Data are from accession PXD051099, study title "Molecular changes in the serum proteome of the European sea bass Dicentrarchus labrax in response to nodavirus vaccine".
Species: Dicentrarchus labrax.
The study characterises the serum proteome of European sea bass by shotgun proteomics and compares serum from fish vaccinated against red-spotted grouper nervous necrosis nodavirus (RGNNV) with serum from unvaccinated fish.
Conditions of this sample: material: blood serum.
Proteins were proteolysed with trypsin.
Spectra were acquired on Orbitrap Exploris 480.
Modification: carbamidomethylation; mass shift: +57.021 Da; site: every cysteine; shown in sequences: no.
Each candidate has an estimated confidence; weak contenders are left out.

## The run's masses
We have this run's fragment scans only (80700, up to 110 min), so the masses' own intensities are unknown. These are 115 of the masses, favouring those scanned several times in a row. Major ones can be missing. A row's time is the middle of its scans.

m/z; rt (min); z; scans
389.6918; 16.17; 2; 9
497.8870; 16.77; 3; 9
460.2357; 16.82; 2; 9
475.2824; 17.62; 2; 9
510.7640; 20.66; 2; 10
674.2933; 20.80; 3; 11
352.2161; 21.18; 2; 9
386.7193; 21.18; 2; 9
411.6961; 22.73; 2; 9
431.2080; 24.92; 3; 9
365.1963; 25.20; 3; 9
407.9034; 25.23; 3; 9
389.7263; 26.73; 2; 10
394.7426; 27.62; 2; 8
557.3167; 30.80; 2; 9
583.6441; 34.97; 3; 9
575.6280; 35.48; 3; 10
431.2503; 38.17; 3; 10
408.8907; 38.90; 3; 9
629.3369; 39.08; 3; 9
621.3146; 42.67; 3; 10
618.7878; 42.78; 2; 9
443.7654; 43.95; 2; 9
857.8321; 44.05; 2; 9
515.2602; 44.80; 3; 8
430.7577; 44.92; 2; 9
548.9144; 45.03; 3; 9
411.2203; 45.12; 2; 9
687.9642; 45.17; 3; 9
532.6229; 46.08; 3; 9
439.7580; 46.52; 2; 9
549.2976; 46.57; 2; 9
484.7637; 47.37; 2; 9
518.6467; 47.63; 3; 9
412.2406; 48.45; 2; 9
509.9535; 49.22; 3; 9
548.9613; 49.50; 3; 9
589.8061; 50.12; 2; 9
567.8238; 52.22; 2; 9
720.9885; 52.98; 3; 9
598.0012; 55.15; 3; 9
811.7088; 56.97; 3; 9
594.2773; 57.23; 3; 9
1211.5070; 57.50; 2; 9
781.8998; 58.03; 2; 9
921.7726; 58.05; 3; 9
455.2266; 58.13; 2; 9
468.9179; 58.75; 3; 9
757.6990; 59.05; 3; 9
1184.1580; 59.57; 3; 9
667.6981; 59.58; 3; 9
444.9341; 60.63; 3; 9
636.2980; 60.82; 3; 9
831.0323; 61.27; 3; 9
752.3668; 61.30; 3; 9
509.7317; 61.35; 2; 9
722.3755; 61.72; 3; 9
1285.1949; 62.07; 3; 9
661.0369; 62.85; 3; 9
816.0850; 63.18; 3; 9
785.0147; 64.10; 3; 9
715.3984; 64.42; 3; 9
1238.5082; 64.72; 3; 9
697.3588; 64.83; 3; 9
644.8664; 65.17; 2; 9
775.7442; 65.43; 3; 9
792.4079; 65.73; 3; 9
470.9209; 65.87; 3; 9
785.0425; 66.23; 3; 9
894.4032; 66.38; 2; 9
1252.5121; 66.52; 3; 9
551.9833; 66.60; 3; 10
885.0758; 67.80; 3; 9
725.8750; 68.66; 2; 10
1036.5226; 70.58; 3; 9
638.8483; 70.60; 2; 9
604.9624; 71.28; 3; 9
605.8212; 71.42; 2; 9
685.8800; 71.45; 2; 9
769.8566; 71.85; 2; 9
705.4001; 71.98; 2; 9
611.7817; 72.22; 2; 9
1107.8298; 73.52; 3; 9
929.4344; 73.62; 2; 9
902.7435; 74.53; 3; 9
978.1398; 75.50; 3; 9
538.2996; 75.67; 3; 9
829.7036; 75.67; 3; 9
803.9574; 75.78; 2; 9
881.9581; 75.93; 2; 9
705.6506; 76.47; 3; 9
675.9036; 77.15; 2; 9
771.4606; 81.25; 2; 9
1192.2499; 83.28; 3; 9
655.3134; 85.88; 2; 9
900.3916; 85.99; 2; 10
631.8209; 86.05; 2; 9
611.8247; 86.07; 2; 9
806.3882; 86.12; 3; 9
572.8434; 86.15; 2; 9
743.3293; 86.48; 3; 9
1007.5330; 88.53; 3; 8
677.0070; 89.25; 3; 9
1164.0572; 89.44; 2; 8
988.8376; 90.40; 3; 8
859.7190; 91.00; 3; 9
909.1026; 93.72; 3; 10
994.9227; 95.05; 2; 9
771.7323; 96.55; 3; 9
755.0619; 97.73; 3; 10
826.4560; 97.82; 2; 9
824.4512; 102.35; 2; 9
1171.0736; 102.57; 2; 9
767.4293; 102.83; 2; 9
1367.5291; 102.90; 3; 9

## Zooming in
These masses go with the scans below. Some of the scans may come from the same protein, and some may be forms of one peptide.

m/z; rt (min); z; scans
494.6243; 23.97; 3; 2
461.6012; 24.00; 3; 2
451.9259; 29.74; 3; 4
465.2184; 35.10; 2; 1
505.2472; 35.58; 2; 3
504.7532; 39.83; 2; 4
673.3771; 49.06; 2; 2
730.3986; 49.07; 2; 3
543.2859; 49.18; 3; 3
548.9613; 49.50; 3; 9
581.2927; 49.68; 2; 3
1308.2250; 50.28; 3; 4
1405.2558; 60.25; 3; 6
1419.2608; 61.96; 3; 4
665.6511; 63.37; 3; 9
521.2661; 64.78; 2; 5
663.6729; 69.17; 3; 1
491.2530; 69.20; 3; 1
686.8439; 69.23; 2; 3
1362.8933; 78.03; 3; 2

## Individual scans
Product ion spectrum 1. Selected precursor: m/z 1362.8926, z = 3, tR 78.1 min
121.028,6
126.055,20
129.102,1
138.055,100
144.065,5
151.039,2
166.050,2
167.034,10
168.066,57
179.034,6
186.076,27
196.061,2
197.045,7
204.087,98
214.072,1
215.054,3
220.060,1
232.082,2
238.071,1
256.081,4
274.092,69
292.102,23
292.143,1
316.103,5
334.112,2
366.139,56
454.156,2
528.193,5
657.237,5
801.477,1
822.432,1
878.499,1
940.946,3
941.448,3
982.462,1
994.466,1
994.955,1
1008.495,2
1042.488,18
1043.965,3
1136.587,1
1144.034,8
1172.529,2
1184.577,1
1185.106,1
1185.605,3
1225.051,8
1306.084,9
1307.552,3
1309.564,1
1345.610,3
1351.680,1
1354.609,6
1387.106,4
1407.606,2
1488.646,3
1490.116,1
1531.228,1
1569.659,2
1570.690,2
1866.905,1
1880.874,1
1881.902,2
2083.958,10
Fragment annotation: none made
Candidate: unassigned

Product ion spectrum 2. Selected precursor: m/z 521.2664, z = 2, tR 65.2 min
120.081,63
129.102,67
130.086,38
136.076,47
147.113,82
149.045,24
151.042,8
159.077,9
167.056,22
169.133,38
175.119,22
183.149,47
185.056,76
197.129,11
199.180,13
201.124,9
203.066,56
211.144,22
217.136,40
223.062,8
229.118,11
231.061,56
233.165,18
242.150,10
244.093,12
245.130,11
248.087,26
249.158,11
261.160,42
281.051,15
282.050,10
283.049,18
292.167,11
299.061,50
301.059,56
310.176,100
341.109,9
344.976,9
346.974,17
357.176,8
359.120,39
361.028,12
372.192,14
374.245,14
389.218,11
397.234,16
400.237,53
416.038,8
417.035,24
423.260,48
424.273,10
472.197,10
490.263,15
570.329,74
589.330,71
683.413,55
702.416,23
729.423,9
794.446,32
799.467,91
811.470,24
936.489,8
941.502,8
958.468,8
Fragment annotation: y1 +K 147.113; y2 +Y 310.176; y3 +L 423.260; y4 +F 570.329; y5 +L 683.413; y6 +Q 811.470; b2 +DD 231.061; b3 +Q 359.120; y1-H2O 129.102; y1-NH3 130.086; y2-H2O 292.167; y6-NH3 794.446; b3-H2O 341.109; a2 203.066; internal DQL 357.176; internal LFL 374.245; internal QLF 389.218; imm F 120.081; imm Y 136.076
Candidate: DDQLFLYK
Posterior probability: 0.99
Protein: Hemopexin (Wap65, A1YTM9)

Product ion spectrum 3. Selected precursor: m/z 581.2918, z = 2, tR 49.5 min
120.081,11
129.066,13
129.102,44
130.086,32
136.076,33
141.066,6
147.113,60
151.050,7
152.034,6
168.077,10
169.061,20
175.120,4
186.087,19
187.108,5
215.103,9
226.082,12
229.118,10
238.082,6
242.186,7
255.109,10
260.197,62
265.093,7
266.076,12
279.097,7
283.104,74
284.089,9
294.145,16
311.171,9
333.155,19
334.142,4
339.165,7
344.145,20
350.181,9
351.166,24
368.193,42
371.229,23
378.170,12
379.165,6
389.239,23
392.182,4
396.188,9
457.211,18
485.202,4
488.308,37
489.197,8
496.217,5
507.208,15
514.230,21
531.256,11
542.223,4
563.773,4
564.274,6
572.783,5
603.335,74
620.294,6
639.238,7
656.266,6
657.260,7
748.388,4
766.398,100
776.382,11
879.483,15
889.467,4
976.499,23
Fragment annotation: y1 +K 147.113; y2 +L 260.197; y3 +E 389.239; y4 +V 488.308; y5 +D 603.335; y6 +Y 766.398; y7 +I 879.483; y8 +N[Ammonia-loss] 976.499; b2 +GQ 186.087; b3 +N[Ammonia-loss] 283.104; b4 +I 396.188; y1-H2O 129.102; y1-NH3 130.086; y2-H2O 242.186; y3-H2O 371.229; y6-H2O 748.388; b2-H2O 168.077; b2-NH3 169.061; b3-H2O 265.093; b3-NH3 266.076; b4-NH3 379.165; b5-NH3 542.223; b6-H2O 656.266; a3 255.109; a4 368.193; precursor-NH3(2+) 572.783; internal DV-CO 187.108; internal DV 215.103; internal QN[Ammonia-loss] 226.082; internal VE 229.118; internal YD 279.097; internal QN[Ammonia-loss]I 339.165; internal DVE 344.145; internal IYD 392.182; internal N[Ammonia-loss]IYD 489.197; internal YDVE 507.208; imm Y 136.076
Candidate: GQN[Ammonia-loss]IYDVELK
Posterior probability: 0.70
Runners-up: something else, 0.30
Protein: Hemopexin (Wap65, A1YTM9), if the peptide is right

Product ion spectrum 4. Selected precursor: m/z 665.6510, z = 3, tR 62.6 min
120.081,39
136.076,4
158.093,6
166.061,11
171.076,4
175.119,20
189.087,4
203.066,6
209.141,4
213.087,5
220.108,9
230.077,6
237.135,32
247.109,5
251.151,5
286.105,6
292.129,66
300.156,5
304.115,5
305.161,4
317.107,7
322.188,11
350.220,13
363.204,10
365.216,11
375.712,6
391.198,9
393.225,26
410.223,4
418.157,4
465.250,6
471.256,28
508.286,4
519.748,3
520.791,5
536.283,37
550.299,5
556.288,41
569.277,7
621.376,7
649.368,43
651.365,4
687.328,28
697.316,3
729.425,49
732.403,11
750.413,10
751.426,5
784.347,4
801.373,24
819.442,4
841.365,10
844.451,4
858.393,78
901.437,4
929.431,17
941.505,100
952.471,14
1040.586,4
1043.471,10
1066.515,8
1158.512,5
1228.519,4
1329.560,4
Fragment annotation: y1 +R 175.119; y2 +F 322.188; y3 +A 393.225; y4 +Y 556.288; y5 +M 687.328; y6 +N 801.373; y7 +G 858.393; y8 +A 929.431; y9 +N 1043.471; b2 +VH 237.135; b3 +L 350.220; b4 +D 465.250; b5 +A 536.283; b6 +I 649.368; b7 +T 750.413; b7(2+) 375.712; b9 +SD 952.471; b10 +N 1066.515; b11(2+) +A 569.277; y1-NH3 158.093; y2-NH3 305.161; y6-NH3 784.347; y7-NH3 841.365; y12-NH3 1329.560; b7-H2O 732.403; b8-H2O 819.442; b8-H2O(2+) 410.223; a2 209.141; a5 508.286; a6 621.376; internal TS-H2O 171.076; internal TS 189.087; internal SD 203.066; internal DN 230.077; internal HL 251.151; internal TSD-H2O 286.105; internal LDA 300.156; internal TSD 304.115; internal SDN 317.107; internal TSDN 418.157; imm F 120.081; imm Y 136.076
Candidate: VHLDAITSDNAGNMYAFR
Posterior probability: 0.99
Protein: Hemopexin (Wap65, A1YTM9)

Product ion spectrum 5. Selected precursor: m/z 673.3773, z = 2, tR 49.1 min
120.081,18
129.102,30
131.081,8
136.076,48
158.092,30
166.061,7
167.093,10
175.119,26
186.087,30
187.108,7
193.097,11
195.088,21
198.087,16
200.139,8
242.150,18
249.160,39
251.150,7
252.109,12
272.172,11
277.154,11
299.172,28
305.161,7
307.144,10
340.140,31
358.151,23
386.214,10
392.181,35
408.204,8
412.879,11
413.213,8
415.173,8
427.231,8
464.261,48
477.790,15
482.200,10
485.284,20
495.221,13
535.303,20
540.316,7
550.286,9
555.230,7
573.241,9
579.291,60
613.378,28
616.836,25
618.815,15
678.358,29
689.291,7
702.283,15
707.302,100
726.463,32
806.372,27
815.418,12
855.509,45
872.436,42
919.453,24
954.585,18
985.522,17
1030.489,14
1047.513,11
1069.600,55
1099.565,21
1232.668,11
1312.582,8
Fragment annotation: y1 +R 175.119; y2 +P 272.172; y3 +N 386.214; y4 +V 485.284; y5 +K 613.378; y6 +L 726.463; y7 +E 855.509; y8(2+) +V 477.790; y9 +D 1069.600; y9(2+) 535.303; y10 +Y 1232.668; y10(2+) 616.836; b2 +IY 277.154; b3 +D 392.181; y1-NH3 158.092; a2 249.160; imm Y 136.076
Candidate: IYDVELKVNPR
Posterior probability: 0.99
Protein: Hemopexin (Wap65, A1YTM9)

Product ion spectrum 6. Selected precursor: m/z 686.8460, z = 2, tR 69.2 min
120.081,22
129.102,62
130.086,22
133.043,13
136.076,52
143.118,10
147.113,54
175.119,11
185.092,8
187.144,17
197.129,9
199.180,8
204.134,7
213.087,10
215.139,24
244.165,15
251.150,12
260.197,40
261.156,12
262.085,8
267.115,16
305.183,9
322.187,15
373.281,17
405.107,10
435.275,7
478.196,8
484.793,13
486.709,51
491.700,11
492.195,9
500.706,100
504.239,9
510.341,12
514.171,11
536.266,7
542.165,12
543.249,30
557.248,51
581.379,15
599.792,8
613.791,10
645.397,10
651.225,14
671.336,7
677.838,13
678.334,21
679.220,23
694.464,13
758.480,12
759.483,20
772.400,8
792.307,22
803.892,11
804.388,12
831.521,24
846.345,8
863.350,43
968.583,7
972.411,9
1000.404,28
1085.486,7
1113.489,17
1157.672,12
Fragment annotation: y1 +K 147.113; y2 +I 260.197; y3 +L 373.281; y4 +H 510.341; y5 +A 581.379; y6 +I 694.464; y7 +H 831.521; y8 +H 968.583; y8(2+) 484.793; b3 +CED 405.107; b4 +H 542.165; b5 +H 679.220; b6 +I 792.307; b7 +A 863.350; b8 +H 1000.404; b8(2+) 500.706; b9 +L 1113.489; b9(2+) 557.248; b10(2+) +I 613.791; y1-H2O 129.102; y1-NH3 130.086; b8-H2O(2+) 491.700; a1 133.043; a2 262.085; a4 514.171; a5 651.225; a8 972.411; precursor-H2O(2+) 677.838; precursor-NH3(2+) 678.334; internal HI 251.150; internal HIA 322.187; internal IAHL 435.275
Candidate: CEDHHIAHLIK
Posterior probability: 0.99
Protein: Hemopexin (Wap65, A1YTM9)

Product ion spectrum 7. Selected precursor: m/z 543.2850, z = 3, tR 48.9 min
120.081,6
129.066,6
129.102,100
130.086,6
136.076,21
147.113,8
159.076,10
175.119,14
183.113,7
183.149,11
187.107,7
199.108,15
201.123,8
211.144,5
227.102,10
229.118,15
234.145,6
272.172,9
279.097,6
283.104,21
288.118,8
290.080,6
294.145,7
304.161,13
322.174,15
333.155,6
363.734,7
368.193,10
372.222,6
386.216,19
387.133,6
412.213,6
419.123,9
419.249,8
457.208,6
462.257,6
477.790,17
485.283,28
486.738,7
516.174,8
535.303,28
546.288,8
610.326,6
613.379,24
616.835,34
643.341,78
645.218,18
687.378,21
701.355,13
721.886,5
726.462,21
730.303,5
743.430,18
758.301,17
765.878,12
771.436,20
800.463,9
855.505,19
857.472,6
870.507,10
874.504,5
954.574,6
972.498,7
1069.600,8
Against scan 5, this peptide measures about 282.09 Da heavier. Recurring here: that scan's y4, y5, y6, y7, y8(2+), y9, y9(2+) and y10(2+).
Fragment annotation: y1 +R 175.119; y2 +P 272.172; y3 +N 386.216; y4 +V 485.283; y5 +K 613.379; y6 +L 726.462; y6(2+) 363.734; y7 +E 855.505; y8 +V 954.574; y8(2+) 477.790; y9 +D 1069.600; y9(2+) 535.303; y10(2+) +Y 616.835; y12(2+) +N[Ammonia-loss]I 721.886; b3 +GQN[Ammonia-loss] 283.104; y7-H2O(2+) 419.249; imm Y 136.076
Candidate: GQN[Ammonia-loss]IYDVELKVNPR
Posterior probability: 0.70
Runners-up: something else, 0.30
Protein: Hemopexin (Wap65, A1YTM9), if the peptide is right

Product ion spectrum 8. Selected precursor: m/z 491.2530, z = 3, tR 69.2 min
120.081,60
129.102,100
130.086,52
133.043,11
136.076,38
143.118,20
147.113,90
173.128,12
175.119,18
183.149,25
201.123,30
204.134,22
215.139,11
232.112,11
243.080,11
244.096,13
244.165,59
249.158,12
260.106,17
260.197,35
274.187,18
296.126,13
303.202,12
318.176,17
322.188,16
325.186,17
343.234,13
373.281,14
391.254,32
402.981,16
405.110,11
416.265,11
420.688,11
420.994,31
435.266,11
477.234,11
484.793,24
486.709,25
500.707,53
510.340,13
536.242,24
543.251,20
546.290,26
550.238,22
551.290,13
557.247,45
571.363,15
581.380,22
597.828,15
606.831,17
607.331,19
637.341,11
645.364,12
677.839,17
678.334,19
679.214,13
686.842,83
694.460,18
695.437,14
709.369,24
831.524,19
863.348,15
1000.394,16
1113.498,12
Compared with scan 6, the neutral mass is about 99.06 Da heavier. The peaks in common include that scan's y1, y2, y3, y4, y5, y6, y7 and y8(2+). Moved by the same mass, divided by the ion's charge: that scan's b8(2+) to 550.238 (b9(2+) here).
Fragment annotation: y1 +K 147.113; y2 +I 260.197; y3 +L 373.281; y4 +H 510.340; y5 +A 581.380; y6 +I 694.460; y7 +H 831.524; y7(2+) 416.265; y8(2+) +H 484.793; y10(2+) +ED 606.831; y11(2+) +C 686.842; b2 +VC 260.106; b9(2+) 550.238; y1-H2O 129.102; y1-NH3 130.086; y10-H2O(2+) 597.828; y11-H2O(2+) 677.839; y11-NH3(2+) 678.334; a2 232.112; internal HIA 322.188; internal CED 405.110; imm C(cam) 133.043; y10(2+)+i 607.331
Candidate: VCEDHHIAHLIK
Posterior probability: 0.99
Protein: Hemopexin (Wap65, A1YTM9)

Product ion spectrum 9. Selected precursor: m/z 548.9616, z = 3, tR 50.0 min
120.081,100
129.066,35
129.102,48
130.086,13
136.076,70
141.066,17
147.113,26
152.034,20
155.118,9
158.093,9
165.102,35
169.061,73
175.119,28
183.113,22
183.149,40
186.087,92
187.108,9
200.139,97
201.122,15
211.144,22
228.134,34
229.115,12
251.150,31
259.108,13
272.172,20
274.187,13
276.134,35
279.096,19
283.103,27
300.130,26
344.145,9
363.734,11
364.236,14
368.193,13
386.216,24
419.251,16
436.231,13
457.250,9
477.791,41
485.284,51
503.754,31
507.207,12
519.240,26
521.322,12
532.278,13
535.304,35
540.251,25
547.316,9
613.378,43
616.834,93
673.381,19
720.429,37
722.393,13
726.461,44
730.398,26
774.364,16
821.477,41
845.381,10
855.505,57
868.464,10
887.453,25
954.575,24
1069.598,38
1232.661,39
Relative to scan 5, this peptide measures about 299.12 Da heavier. Recurring here: that scan's y5, y6, y7, y8(2+), y9, y9(2+), y10 and y10(2+).
Fragment annotation: y1 +R 175.119; y2 +P 272.172; y3 +N 386.216; y4 +V 485.284; y5 +K 613.378; y6 +L 726.461; y6(2+) 363.734; y7 +E 855.505; y8 +V 954.575; y8(2+) 477.791; y9 +D 1069.598; y9(2+) 535.304; y10 +Y 1232.661; y10(2+) 616.834; y11(2+) +I 673.381; y12(2+) +N 730.398; b2 +GQ 186.087; b3 +N 300.130; y7-H2O(2+) 419.251; b2-NH3 169.061; b3-NH3 283.103; a2 158.093; internal NI-CO 200.139; internal NI 228.134; internal YD 279.096; internal DVE 344.145; internal YDVE 507.207; imm Y 136.076
Candidate: GQNIYDVELKVNPR
Posterior probability: 0.99
Protein: Hemopexin (Wap65, A1YTM9)

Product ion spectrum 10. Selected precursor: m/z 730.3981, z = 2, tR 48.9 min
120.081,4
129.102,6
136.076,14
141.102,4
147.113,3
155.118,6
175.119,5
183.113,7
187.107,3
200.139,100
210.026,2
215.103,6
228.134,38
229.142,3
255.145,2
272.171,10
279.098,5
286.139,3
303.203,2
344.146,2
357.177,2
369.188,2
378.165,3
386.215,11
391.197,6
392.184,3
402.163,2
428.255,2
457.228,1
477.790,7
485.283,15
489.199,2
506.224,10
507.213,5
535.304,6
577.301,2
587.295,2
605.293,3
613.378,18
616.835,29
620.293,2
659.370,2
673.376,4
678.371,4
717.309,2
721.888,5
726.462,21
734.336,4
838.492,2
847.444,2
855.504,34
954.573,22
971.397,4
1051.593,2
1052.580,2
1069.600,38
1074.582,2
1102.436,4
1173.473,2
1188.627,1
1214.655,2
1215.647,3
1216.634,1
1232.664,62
Relative to scan 5, the neutral mass is about 114.04 Da heavier. Recurring here: that scan's y5, y6, y7, y8(2+), y9, y9(2+), y10 and y10(2+). Moved by the same mass: that scan's b2 to 391.197 (b3 here), b3 to 506.224 (b4 here).
Fragment annotation: y1 +R 175.119; y2 +P 272.171; y3 +N 386.215; y4 +V 485.283; y5 +K 613.378; y6 +L 726.462; y7 +E 855.504; y7(2+) 428.255; y8 +V 954.573; y8(2+) 477.790; y9 +D 1069.600; y9(2+) 535.304; y10 +Y 1232.664; y10(2+) 616.835; y11(2+) +I 673.376; b2 +NI 228.134; b3 +Y 391.197; b4 +D 506.224; b5 +V 605.293; b6 +E 734.336; b9 +LKV 1074.582; b10 +N 1188.627; y2-NH3 255.145; y3-NH3 369.188; y9-H2O 1051.593; y9-NH3 1052.580; y10-H2O 1214.655; y10-NH3 1215.647; b4-NH3 489.199; b6-NH3 717.309; a2 200.139; a5 577.301; precursor-NH3(2+) 721.888; internal DV-CO 187.107; internal DV 215.103; internal YD 279.098; internal DVE 344.146; internal YDV 378.165; internal IYD 392.184; internal DVEL 457.228; imm Y 136.076
Candidate: NIYDVELKVNPR
Posterior probability: 0.99
Protein: Hemopexin (Wap65, A1YTM9)

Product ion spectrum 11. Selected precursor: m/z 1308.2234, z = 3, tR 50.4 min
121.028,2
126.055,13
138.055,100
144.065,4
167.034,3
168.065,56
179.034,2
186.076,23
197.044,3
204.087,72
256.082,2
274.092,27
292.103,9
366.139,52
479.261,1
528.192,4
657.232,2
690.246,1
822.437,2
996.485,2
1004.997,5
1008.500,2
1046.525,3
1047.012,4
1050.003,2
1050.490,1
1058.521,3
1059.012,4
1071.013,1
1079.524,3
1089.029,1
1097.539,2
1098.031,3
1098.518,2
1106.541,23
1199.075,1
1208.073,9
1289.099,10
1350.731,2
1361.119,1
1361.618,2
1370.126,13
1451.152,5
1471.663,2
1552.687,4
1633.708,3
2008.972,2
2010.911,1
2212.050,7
Fragment annotation: y4 479.261; y7 +TIE 822.437; y9 +AD 1008.500; y12 +TLK 1350.731; HexNAc fragment oxonium 138.055; HexNAc fragment oxonium 144.065; HexNAc-2H2O oxonium 168.065; HexNAc-H2O oxonium 186.076; HexNAc oxonium 204.087; NeuAc-H2O oxonium 274.092; NeuAc oxonium 292.103; HexHexNAc oxonium 366.139; Hex2HexNAc oxonium 528.192; HexHexNAcNeuAc oxonium 657.232; Y0(2+) 1004.997; Y1(2+) 1106.541; Y2(2+) 1208.073; Y3(2+) 1289.099; Y4(2+) 1370.126; Y5(2+) 1451.152; Y0 2008.972; Y1 2212.050
Candidate: KDEGN[Glycan:HexNAc4Hex5NeuAc1]DTLKADTIENAFK
Posterior probability: 0.90
Protein: Hemopexin (Wap65, A1YTM9)

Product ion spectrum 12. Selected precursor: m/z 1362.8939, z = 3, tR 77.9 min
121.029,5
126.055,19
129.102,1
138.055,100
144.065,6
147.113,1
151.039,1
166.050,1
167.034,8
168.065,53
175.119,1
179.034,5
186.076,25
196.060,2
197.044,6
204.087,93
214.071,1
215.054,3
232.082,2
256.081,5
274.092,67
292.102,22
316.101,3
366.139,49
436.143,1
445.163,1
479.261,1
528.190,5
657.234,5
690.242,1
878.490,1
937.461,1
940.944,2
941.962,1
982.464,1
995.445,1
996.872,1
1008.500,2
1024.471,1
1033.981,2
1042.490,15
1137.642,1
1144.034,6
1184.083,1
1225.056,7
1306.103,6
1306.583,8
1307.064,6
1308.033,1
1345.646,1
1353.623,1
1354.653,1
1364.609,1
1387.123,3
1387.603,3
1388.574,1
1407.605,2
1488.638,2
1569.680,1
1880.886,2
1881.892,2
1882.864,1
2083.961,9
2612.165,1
Fragment annotation: y1 +K 147.113; y4 +NAF 479.261; y8 937.461; y9 +A 1008.500; y1-H2O 129.102; b15-H2O 1569.680; HexNAc fragment oxonium 138.055; HexNAc fragment oxonium 144.065; HexNAc-2H2O oxonium 168.065; HexNAc-H2O oxonium 186.076; HexNAc oxonium 204.087; NeuAc-H2O oxonium 274.092; NeuAc oxonium 292.102; HexHexNAc oxonium 366.139; Hex2HexNAc oxonium 528.190; HexHexNAcNeuAc oxonium 657.234; Y0(2+) 940.944; Y1(2+) 1042.490; Y2(2+) 1144.034; Y3(2+) 1225.056; Y4(2+) 1306.103; Y5(2+) 1387.123; Y0 1880.886; Y1 2083.961; Y0+i 1881.892
Candidate: DEGN[Glycan:HexNAc4Hex5NeuAc2]DTLKADTIENAFK as its M+1 isotope
Posterior probability: 0.90
Protein: Hemopexin (Wap65, A1YTM9)

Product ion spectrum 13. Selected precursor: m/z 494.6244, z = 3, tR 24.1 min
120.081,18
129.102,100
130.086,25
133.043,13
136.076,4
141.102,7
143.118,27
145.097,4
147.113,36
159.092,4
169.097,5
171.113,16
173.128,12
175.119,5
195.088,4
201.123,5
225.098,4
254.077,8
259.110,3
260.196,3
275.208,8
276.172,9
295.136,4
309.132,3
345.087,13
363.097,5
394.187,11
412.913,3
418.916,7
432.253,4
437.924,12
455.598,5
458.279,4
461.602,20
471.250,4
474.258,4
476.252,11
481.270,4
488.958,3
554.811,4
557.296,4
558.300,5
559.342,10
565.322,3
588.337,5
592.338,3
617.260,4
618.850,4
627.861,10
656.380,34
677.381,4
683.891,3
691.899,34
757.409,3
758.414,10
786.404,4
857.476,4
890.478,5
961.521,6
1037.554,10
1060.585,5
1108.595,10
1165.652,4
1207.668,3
Fragment annotation: y1 +K 147.113; y2 +K 275.208; y9(2+) 559.342; y10(2+) +H 627.861; y10(3+) 418.916; y11(2+) +G 656.380; y11(3+) 437.924; y12(2+) +A 691.899; y12(3+) 461.602; b2 +VA 171.113; b9(2+) 474.258; b10 +L 1060.585; b11 +F 1207.668; y1-H2O 129.102; y1-NH3 130.086; a2 143.118; imm F 120.081
Candidate: VAGHERPISLFKK
Posterior probability: 0.99
Protein: Hemopexin (Wap65, A1YTM9)

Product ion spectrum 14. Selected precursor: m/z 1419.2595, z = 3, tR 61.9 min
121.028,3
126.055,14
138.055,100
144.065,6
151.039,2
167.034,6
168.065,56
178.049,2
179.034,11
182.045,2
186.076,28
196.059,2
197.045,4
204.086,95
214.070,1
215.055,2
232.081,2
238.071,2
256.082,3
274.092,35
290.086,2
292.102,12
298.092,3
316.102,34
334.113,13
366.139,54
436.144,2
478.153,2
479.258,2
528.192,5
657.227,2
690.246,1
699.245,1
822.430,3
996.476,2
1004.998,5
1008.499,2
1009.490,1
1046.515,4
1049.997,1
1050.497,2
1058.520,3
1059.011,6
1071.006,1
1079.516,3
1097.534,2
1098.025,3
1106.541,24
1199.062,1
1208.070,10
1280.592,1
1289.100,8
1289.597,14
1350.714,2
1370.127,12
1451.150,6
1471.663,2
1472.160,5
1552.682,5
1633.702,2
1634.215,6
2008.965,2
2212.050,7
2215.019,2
Fragment annotation: y4 479.258; y7 +TIE 822.430; y9 +AD 1008.499; y12 +TLK 1350.714; HexNAc fragment oxonium 138.055; HexNAc fragment oxonium 144.065; HexNAc-2H2O oxonium 168.065; HexNAc-H2O oxonium 186.076; HexNAc oxonium 204.086; NeuAc-H2O oxonium 274.092; NeuAc oxonium 292.102; HexHexNAc oxonium 366.139; Hex2HexNAc oxonium 528.192; HexHexNAcNeuAc oxonium 657.227; Y0(2+) 1004.998; Y1(2+) 1106.541; Y2(2+) 1208.070; Y3(2+) 1289.100; Y4(2+) 1370.127; Y5(2+) 1451.150; Y0 2008.965; Y1 2212.050; Y3(2+)+i 1289.597
Candidate: KDEGN[Glycan:HexNAc5Hex4NeuAc2]DTLKADTIENAFK as its M+1 isotope
Posterior probability: 0.90
Protein: Hemopexin (Wap65, A1YTM9)

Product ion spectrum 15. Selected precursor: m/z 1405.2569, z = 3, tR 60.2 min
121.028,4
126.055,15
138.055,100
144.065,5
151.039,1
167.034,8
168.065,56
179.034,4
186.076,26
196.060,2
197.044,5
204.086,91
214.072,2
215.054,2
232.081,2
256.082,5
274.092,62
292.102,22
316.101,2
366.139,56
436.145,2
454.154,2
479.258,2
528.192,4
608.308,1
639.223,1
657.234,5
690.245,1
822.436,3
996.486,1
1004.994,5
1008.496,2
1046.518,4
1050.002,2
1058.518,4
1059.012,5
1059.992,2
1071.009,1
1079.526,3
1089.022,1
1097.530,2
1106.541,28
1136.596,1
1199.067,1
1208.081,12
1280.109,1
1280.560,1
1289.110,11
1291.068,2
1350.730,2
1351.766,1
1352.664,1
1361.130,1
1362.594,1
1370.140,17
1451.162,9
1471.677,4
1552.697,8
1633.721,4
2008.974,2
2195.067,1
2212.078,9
Fragment annotation: y4 479.258; y5 +E 608.308; y7 +TI 822.436; y9 +AD 1008.496; y10 +K 1136.596; y12 +TL 1350.730; HexNAc fragment oxonium 138.055; HexNAc fragment oxonium 144.065; HexNAc-2H2O oxonium 168.065; HexNAc-H2O oxonium 186.076; HexNAc oxonium 204.086; NeuAc-H2O oxonium 274.092; NeuAc oxonium 292.102; HexHexNAc oxonium 366.139; Hex2HexNAc oxonium 528.192; HexHexNAcNeuAc oxonium 657.234; Y0(2+) 1004.994; Y1(2+) 1106.541; Y2(2+) 1208.081; Y3(2+) 1289.110; Y4(2+) 1370.140; Y5(2+) 1451.162; Y0 2008.974; Y1 2212.078
Candidate: KDEGN[Glycan:HexNAc4Hex5NeuAc2]DTLKADTIENAFK
Posterior probability: 0.90
Protein: Hemopexin (Wap65, A1YTM9)

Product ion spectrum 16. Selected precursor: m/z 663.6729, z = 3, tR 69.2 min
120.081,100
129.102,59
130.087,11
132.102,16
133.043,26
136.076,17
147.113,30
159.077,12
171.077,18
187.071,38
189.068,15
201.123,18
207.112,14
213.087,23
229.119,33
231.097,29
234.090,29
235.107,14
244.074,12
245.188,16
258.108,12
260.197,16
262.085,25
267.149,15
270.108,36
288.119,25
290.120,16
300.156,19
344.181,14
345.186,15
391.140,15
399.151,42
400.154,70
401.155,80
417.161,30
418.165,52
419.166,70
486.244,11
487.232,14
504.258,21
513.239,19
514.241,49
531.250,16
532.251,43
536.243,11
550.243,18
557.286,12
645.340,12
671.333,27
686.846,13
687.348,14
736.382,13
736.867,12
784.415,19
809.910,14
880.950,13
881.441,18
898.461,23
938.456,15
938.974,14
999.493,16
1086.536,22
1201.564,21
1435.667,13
Compared with scan 8, this peptide measures about 517.26 Da heavier. Recurring here: scan 8's y1, y2 and y11(2+).
Fragment annotation: y1 +K 147.113; y2 +I 260.197; y11(2+) 686.846; y12(2+) +V 736.382; y13(2+) +F 809.910; y15(2+) +AA 880.950; y16(2+) +D 938.456; b2 +ID 229.119; b3 +A 300.156; y1-H2O 129.102; y1-NH3 130.087; a2 201.123; imm F 120.081; imm C(cam) 133.043; y11(2+)+i 687.348
Candidate: IDAAFVCEDHHIAHLIK
Posterior probability: 0.95
Protein: Hemopexin (Wap65, A1YTM9)

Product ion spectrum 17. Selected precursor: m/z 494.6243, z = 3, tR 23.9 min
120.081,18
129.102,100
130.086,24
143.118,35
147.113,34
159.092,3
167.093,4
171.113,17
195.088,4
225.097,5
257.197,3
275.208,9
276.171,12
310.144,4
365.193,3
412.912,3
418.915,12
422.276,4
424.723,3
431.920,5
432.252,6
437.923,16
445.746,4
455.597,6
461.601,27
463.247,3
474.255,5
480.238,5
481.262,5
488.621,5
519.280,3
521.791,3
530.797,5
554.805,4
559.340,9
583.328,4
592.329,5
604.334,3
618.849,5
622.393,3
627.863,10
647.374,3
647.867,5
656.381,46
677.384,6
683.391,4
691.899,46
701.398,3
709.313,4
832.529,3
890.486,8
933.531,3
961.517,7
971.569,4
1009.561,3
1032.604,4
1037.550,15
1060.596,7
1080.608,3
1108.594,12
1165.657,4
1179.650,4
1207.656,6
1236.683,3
Same precursor as scan 13 and at about the same time. Shared peaks include scan 13's y1, y2, y9(2+), y10(3+), y11(2+), y11(3+), y12(2+) and y12(3+).
Fragment annotation: y1 +K 147.113; y2 +K 275.208; y3 +F 422.276; y5 +SL 622.393; y7 +PI 832.529; y9(2+) +ER 559.340; y10(3+) +H 418.915; y11(2+) +G 656.381; y11(3+) 437.923; y12(2+) +A 691.899; y12(3+) 461.601; b2 +VA 171.113; b4 +GH 365.193; b9(2+) 474.255; b10 +L 1060.596; b10(2+) 530.797; b11 +F 1207.656; b11(2+) 604.334; y1-H2O 129.102; y1-NH3 130.086; y2-H2O 257.197; y11-H2O(2+) 647.374; y11-NH3(2+) 647.867; y12-NH3(2+) 683.391; b10-H2O(2+) 521.791; a2 143.118; precursor-H2O(3+) 488.621; internal GH-CO 167.093; internal GH 195.088; internal FK 276.171; imm F 120.081
Candidate: VAGHERPISLFKK
Posterior probability: 0.99
Protein: Hemopexin (Wap65, A1YTM9)

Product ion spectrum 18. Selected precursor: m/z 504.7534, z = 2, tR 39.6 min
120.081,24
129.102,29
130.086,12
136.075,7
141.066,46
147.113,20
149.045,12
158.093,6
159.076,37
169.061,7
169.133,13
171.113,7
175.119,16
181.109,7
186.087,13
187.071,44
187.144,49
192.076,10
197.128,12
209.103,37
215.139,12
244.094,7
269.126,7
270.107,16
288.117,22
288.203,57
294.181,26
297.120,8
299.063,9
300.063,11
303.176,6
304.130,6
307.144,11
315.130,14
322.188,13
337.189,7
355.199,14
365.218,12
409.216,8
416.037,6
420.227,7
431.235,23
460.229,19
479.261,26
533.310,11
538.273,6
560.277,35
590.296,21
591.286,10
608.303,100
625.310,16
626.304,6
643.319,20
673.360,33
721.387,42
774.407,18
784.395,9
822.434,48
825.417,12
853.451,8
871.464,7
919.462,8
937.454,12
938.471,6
Fragment annotation: y1 +K 147.113; y2 +F 294.181; y3 +A 365.218; y4 +N 479.261; y5 +E 608.303; y6 +I 721.387; y7 +T 822.434; y8 +D 937.454; b2 +AD 187.071; b3 +T 288.117; y1-H2O 129.102; y1-NH3 130.086; y5-H2O 590.296; y8-H2O(2+) 460.229; b2-H2O 169.061; b3-H2O 270.107; a2 159.076; internal NA-CO 158.093; internal NA 186.087; internal TI-CO 187.144; internal TI-H2O 197.128; internal TI 215.139; internal EN 244.094; internal ENA-H2O 297.120; internal ENA 315.130; imm F 120.081
Candidate: ADTIENAFK
Posterior probability: 0.99
Protein: Hemopexin (Wap65, A1YTM9)
Likely interfering peptide: AHISFSPTLEQQR, 3+, precursor 505.26. Ions: y1 175.119; b2 209.103; y2 303.176; b3 322.188; b4 409.216; y3 431.235; y4 560.277; b6 643.319; y5 673.360; y6 774.407; y7 871.464

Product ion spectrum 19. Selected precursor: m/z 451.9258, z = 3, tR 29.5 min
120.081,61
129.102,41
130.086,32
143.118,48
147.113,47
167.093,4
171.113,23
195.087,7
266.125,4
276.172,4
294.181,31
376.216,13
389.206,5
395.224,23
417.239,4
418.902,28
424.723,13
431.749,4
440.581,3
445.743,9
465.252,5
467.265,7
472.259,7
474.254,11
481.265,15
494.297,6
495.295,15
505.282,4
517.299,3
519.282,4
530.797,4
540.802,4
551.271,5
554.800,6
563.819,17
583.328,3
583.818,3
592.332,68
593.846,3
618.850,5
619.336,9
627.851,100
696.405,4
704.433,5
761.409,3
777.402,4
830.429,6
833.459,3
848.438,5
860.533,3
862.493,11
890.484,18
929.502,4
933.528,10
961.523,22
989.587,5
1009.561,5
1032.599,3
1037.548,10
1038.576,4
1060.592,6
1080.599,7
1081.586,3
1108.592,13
Compared with scan 17, this peptide measures about 128.10 Da lighter. The peaks in common include scan 17's b2, b9(2+), b10, b10(2+) and y1. Shifted by that mass, divided by the ion's charge: that scan's y3 to 294.181 (y2 here), y5 to 494.297 (y4 here), y7 to 704.433 (y6 here), y9(2+) to 495.295 (y8(2+) here), y10(3+) to 376.216 (y9(3+) here).
Fragment annotation: y1 +K 147.113; y2 +F 294.181; y4 +SL 494.297; y6 +PI 704.433; y7 +R 860.533; y8(2+) +E 495.295; y9(2+) +H 563.819; y9(3+) 376.216; y10(2+) +G 592.332; y10(3+) 395.224; y11(2+) +A 627.851; y11(3+) 418.902; b2 +VA 171.113; b9(2+) 474.254; b10 +L 1060.592; b10(2+) 530.797; y1-H2O 129.102; y1-NH3 130.086; y2-H2O 276.172; y10-H2O(2+) 583.328; y10-NH3(2+) 583.818; y11-H2O(2+) 618.850; y11-NH3(2+) 619.336; b9-H2O 929.502; b9-H2O(2+) 465.252; a2 143.118; a10 1032.599; internal GH-CO 167.093; internal GH 195.087; internal AGH 266.125; imm F 120.081
Candidate: VAGHERPISLFK
Posterior probability: 0.99
Protein: Hemopexin (Wap65, A1YTM9)

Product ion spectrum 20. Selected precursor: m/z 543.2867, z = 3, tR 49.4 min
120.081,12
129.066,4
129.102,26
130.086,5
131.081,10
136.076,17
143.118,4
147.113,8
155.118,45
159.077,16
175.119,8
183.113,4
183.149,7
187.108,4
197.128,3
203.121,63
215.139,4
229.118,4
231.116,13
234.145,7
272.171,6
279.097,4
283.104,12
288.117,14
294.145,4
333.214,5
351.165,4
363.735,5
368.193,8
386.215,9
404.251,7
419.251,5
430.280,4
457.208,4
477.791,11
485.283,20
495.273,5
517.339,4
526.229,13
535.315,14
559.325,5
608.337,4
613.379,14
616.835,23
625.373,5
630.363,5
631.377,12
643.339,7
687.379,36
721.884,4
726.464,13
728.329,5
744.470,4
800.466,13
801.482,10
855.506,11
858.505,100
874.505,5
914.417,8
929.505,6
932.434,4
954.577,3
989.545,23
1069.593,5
Compared with scan 9, the neutral mass is about 17.02 Da lighter. Shared peaks include scan 9's y5, y6, y6(2+), y7, y8, y8(2+), y9 and y10(2+). Moved by the same mass, divided by the ion's charge: scan 9's b3 to 283.104, y12(2+) to 721.884.
Fragment annotation: y1 +R 175.119; y2 +P 272.171; y3 +N 386.215; y4 +V 485.283; y5 +K 613.379; y6 +L 726.464; y6(2+) 363.735; y7 +E 855.506; y8 +V 954.577; y8(2+) 477.791; y9 +D 1069.593; y10(2+) +Y 616.835; y12(2+) +N[Ammonia-loss]I 721.884; b3 +GQN[Ammonia-loss] 283.104; y7-H2O(2+) 419.251; imm Y 136.076
Candidate: GQN[Ammonia-loss]IYDVELKVNPR
Posterior probability: 0.65
Runners-up: GQ[Ammonia-loss]NIYDVELKVNPR, 0.05; something else, 0.30
These differ only in where the modification sits.
Protein: Hemopexin (Wap65, A1YTM9), if the peptide is right

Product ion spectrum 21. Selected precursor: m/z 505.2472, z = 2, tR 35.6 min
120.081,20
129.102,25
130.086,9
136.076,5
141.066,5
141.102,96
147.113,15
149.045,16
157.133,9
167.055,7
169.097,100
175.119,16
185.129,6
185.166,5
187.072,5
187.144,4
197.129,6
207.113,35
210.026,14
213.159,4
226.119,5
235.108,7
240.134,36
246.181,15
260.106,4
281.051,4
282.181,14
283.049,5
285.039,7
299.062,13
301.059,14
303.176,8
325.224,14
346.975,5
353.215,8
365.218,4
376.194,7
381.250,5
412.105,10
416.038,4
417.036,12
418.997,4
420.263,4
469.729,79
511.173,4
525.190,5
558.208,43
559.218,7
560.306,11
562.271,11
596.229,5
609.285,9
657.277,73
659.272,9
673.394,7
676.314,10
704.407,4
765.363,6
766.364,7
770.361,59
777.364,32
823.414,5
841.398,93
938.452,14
Fragment annotation: y1 +K 147.113; y3 +AF 365.218; y5 +EN[Deamidated] 609.285; y7 +TI 823.414; y8 +D 938.452; y8(2+) 469.729; b2 +AD 187.072; y1-H2O 129.102; y1-NH3 130.086; imm F 120.081
Candidate: ADTIEN[Deamidated]AFK
Posterior probability: 0.35
Runners-up: something else, 0.65
Protein: Hemopexin (Wap65, A1YTM9), if the peptide is right

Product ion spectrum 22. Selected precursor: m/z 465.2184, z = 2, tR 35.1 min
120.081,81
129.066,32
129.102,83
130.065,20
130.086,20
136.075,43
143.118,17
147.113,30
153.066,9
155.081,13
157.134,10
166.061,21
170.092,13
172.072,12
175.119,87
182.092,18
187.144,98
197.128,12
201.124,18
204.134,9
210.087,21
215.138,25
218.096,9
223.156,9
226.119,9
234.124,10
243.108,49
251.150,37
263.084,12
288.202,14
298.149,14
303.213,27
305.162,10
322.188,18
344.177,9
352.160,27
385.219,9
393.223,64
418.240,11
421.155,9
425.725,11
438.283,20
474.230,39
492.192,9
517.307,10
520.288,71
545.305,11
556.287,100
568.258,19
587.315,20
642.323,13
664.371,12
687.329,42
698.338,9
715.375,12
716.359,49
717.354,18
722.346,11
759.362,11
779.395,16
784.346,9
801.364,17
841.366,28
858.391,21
Compared with scan 4, the neutral mass is about 1065.51 Da lighter. Recurring here: scan 4's y1, y2, y3, y4, y5, y6 and y7.
Fragment annotation: y1 +R 175.119; y2 +F 322.188; y3 +A 393.223; y4 +Y 556.287; y5 +M 687.329; y6 +N 801.364; y7 +G 858.391; b2 +AG 129.066; b3 +N 243.108; y2-NH3 305.162; y6-NH3 784.346; y7-NH3 841.366; imm F 120.081; imm Y 136.075
Candidate: AGNMYAFR
Posterior probability: 0.99
Protein: Hemopexin (Wap65, A1YTM9)

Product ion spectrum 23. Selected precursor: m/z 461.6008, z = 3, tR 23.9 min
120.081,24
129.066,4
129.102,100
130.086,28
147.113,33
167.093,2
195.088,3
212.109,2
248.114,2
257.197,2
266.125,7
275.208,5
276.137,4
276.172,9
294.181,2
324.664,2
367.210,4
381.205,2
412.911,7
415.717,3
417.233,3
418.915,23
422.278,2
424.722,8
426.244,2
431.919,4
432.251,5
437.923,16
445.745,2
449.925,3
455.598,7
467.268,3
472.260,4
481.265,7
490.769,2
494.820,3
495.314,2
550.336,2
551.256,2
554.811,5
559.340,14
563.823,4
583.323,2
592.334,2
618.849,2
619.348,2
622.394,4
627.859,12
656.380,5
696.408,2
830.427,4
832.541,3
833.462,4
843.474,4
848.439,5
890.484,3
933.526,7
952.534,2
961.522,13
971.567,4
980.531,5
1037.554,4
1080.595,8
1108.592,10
Against scan 17, the neutral mass is about 99.07 Da lighter. Shared peaks include that scan's y1, y2, y3, y5, y9(2+), y10(3+), y11(2+) and y11(3+). Shifted by that mass, divided by the ion's charge: that scan's b4 to 266.125 (b3 here), b9(2+) to 424.722 (b8(2+) here), b10 to 961.522 (b9 here), b10(2+) to 481.265 (b9(2+) here), b11 to 1108.592 (b10 here).
Fragment annotation: y1 +K 147.113; y2 +K 275.208; y3 +F 422.278; y5 +SL 622.394; y8(2+) +RPI 494.820; y9(2+) +E 559.340; y10(3+) +H 418.915; y11(2+) +G 656.380; y11(3+) 437.923; b2 +AG 129.066; b3 +H 266.125; b5(2+) +ER 276.137; b6(2+) +P 324.664; b7(2+) +I 381.205; b8 +S 848.439; b8(2+) 424.722; b9 +L 961.522; b9(2+) 481.265; b10 +F 1108.592; b11(2+) +K 618.849; y1-H2O 129.102; y1-NH3 130.086; y2-H2O 257.197; y9-H2O(2+) 550.336; b3-H2O 248.114; b8-H2O 830.427; b8-H2O(2+) 415.717; b9-H2O(2+) 472.260; a9 933.526; a10 1080.595; precursor-H2O(3+) 455.598; internal GH-CO 167.093; internal GH 195.088; internal FK 276.172; imm F 120.081; b11(2+)+i 619.348
Candidate: AGHERPISLFKK
Posterior probability: 0.99
Protein: Hemopexin (Wap65, A1YTM9)

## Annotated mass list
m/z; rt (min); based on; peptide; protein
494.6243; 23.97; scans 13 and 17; VAGHERPISLFKK; Wap65
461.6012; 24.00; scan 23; AGHERPISLFKK; Wap65
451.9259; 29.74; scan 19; VAGHERPISLFK; Wap65
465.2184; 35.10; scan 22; AGNMYAFR; Wap65
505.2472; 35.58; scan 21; ADTIEN[Deamidated]AFK (only a guess); Wap65, if the peptide is right
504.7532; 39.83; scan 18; ADTIENAFK; Wap65
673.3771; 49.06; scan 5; IYDVELKVNPR; Wap65
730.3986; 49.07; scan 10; NIYDVELKVNPR; Wap65
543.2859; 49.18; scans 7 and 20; GQN[Ammonia-loss]IYDVELKVNPR (uncertain); Wap65, if the peptide is right
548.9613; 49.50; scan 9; GQNIYDVELKVNPR; Wap65
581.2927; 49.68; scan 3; GQN[Ammonia-loss]IYDVELK (uncertain); Wap65, if the peptide is right
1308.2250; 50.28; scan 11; KDEGN[Glycan:HexNAc4Hex5NeuAc1]DTLKADTIENAFK; Wap65
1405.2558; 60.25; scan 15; KDEGN[Glycan:HexNAc4Hex5NeuAc2]DTLKADTIENAFK; Wap65
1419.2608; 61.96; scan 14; KDEGN[Glycan:HexNAc5Hex4NeuAc2]DTLKADTIENAFK as its M+1 isotope; Wap65
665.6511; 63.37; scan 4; VHLDAITSDNAGNMYAFR; Wap65
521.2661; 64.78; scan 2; DDQLFLYK; Wap65
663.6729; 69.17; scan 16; IDAAFVCEDHHIAHLIK; Wap65
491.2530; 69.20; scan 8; VCEDHHIAHLIK; Wap65
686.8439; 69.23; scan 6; CEDHHIAHLIK; Wap65
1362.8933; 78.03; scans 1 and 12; DEGN[Glycan:HexNAc4Hex5NeuAc2]DTLKADTIENAFK as its M+1 isotope; Wap65

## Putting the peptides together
- Scans 2, 4, 5, 6, 8, 9, 10, 11, 12, 13, 14, 15, 16, 17, 18, 19, 22 and 23: 15 peptides of Hemopexin (Wap65, A1YTM9). These scans cover residues 241-258, 265-282, 303-310 and 335-378 of its 427 residues. Scans 3, 7, 20 and 21 may belong here too.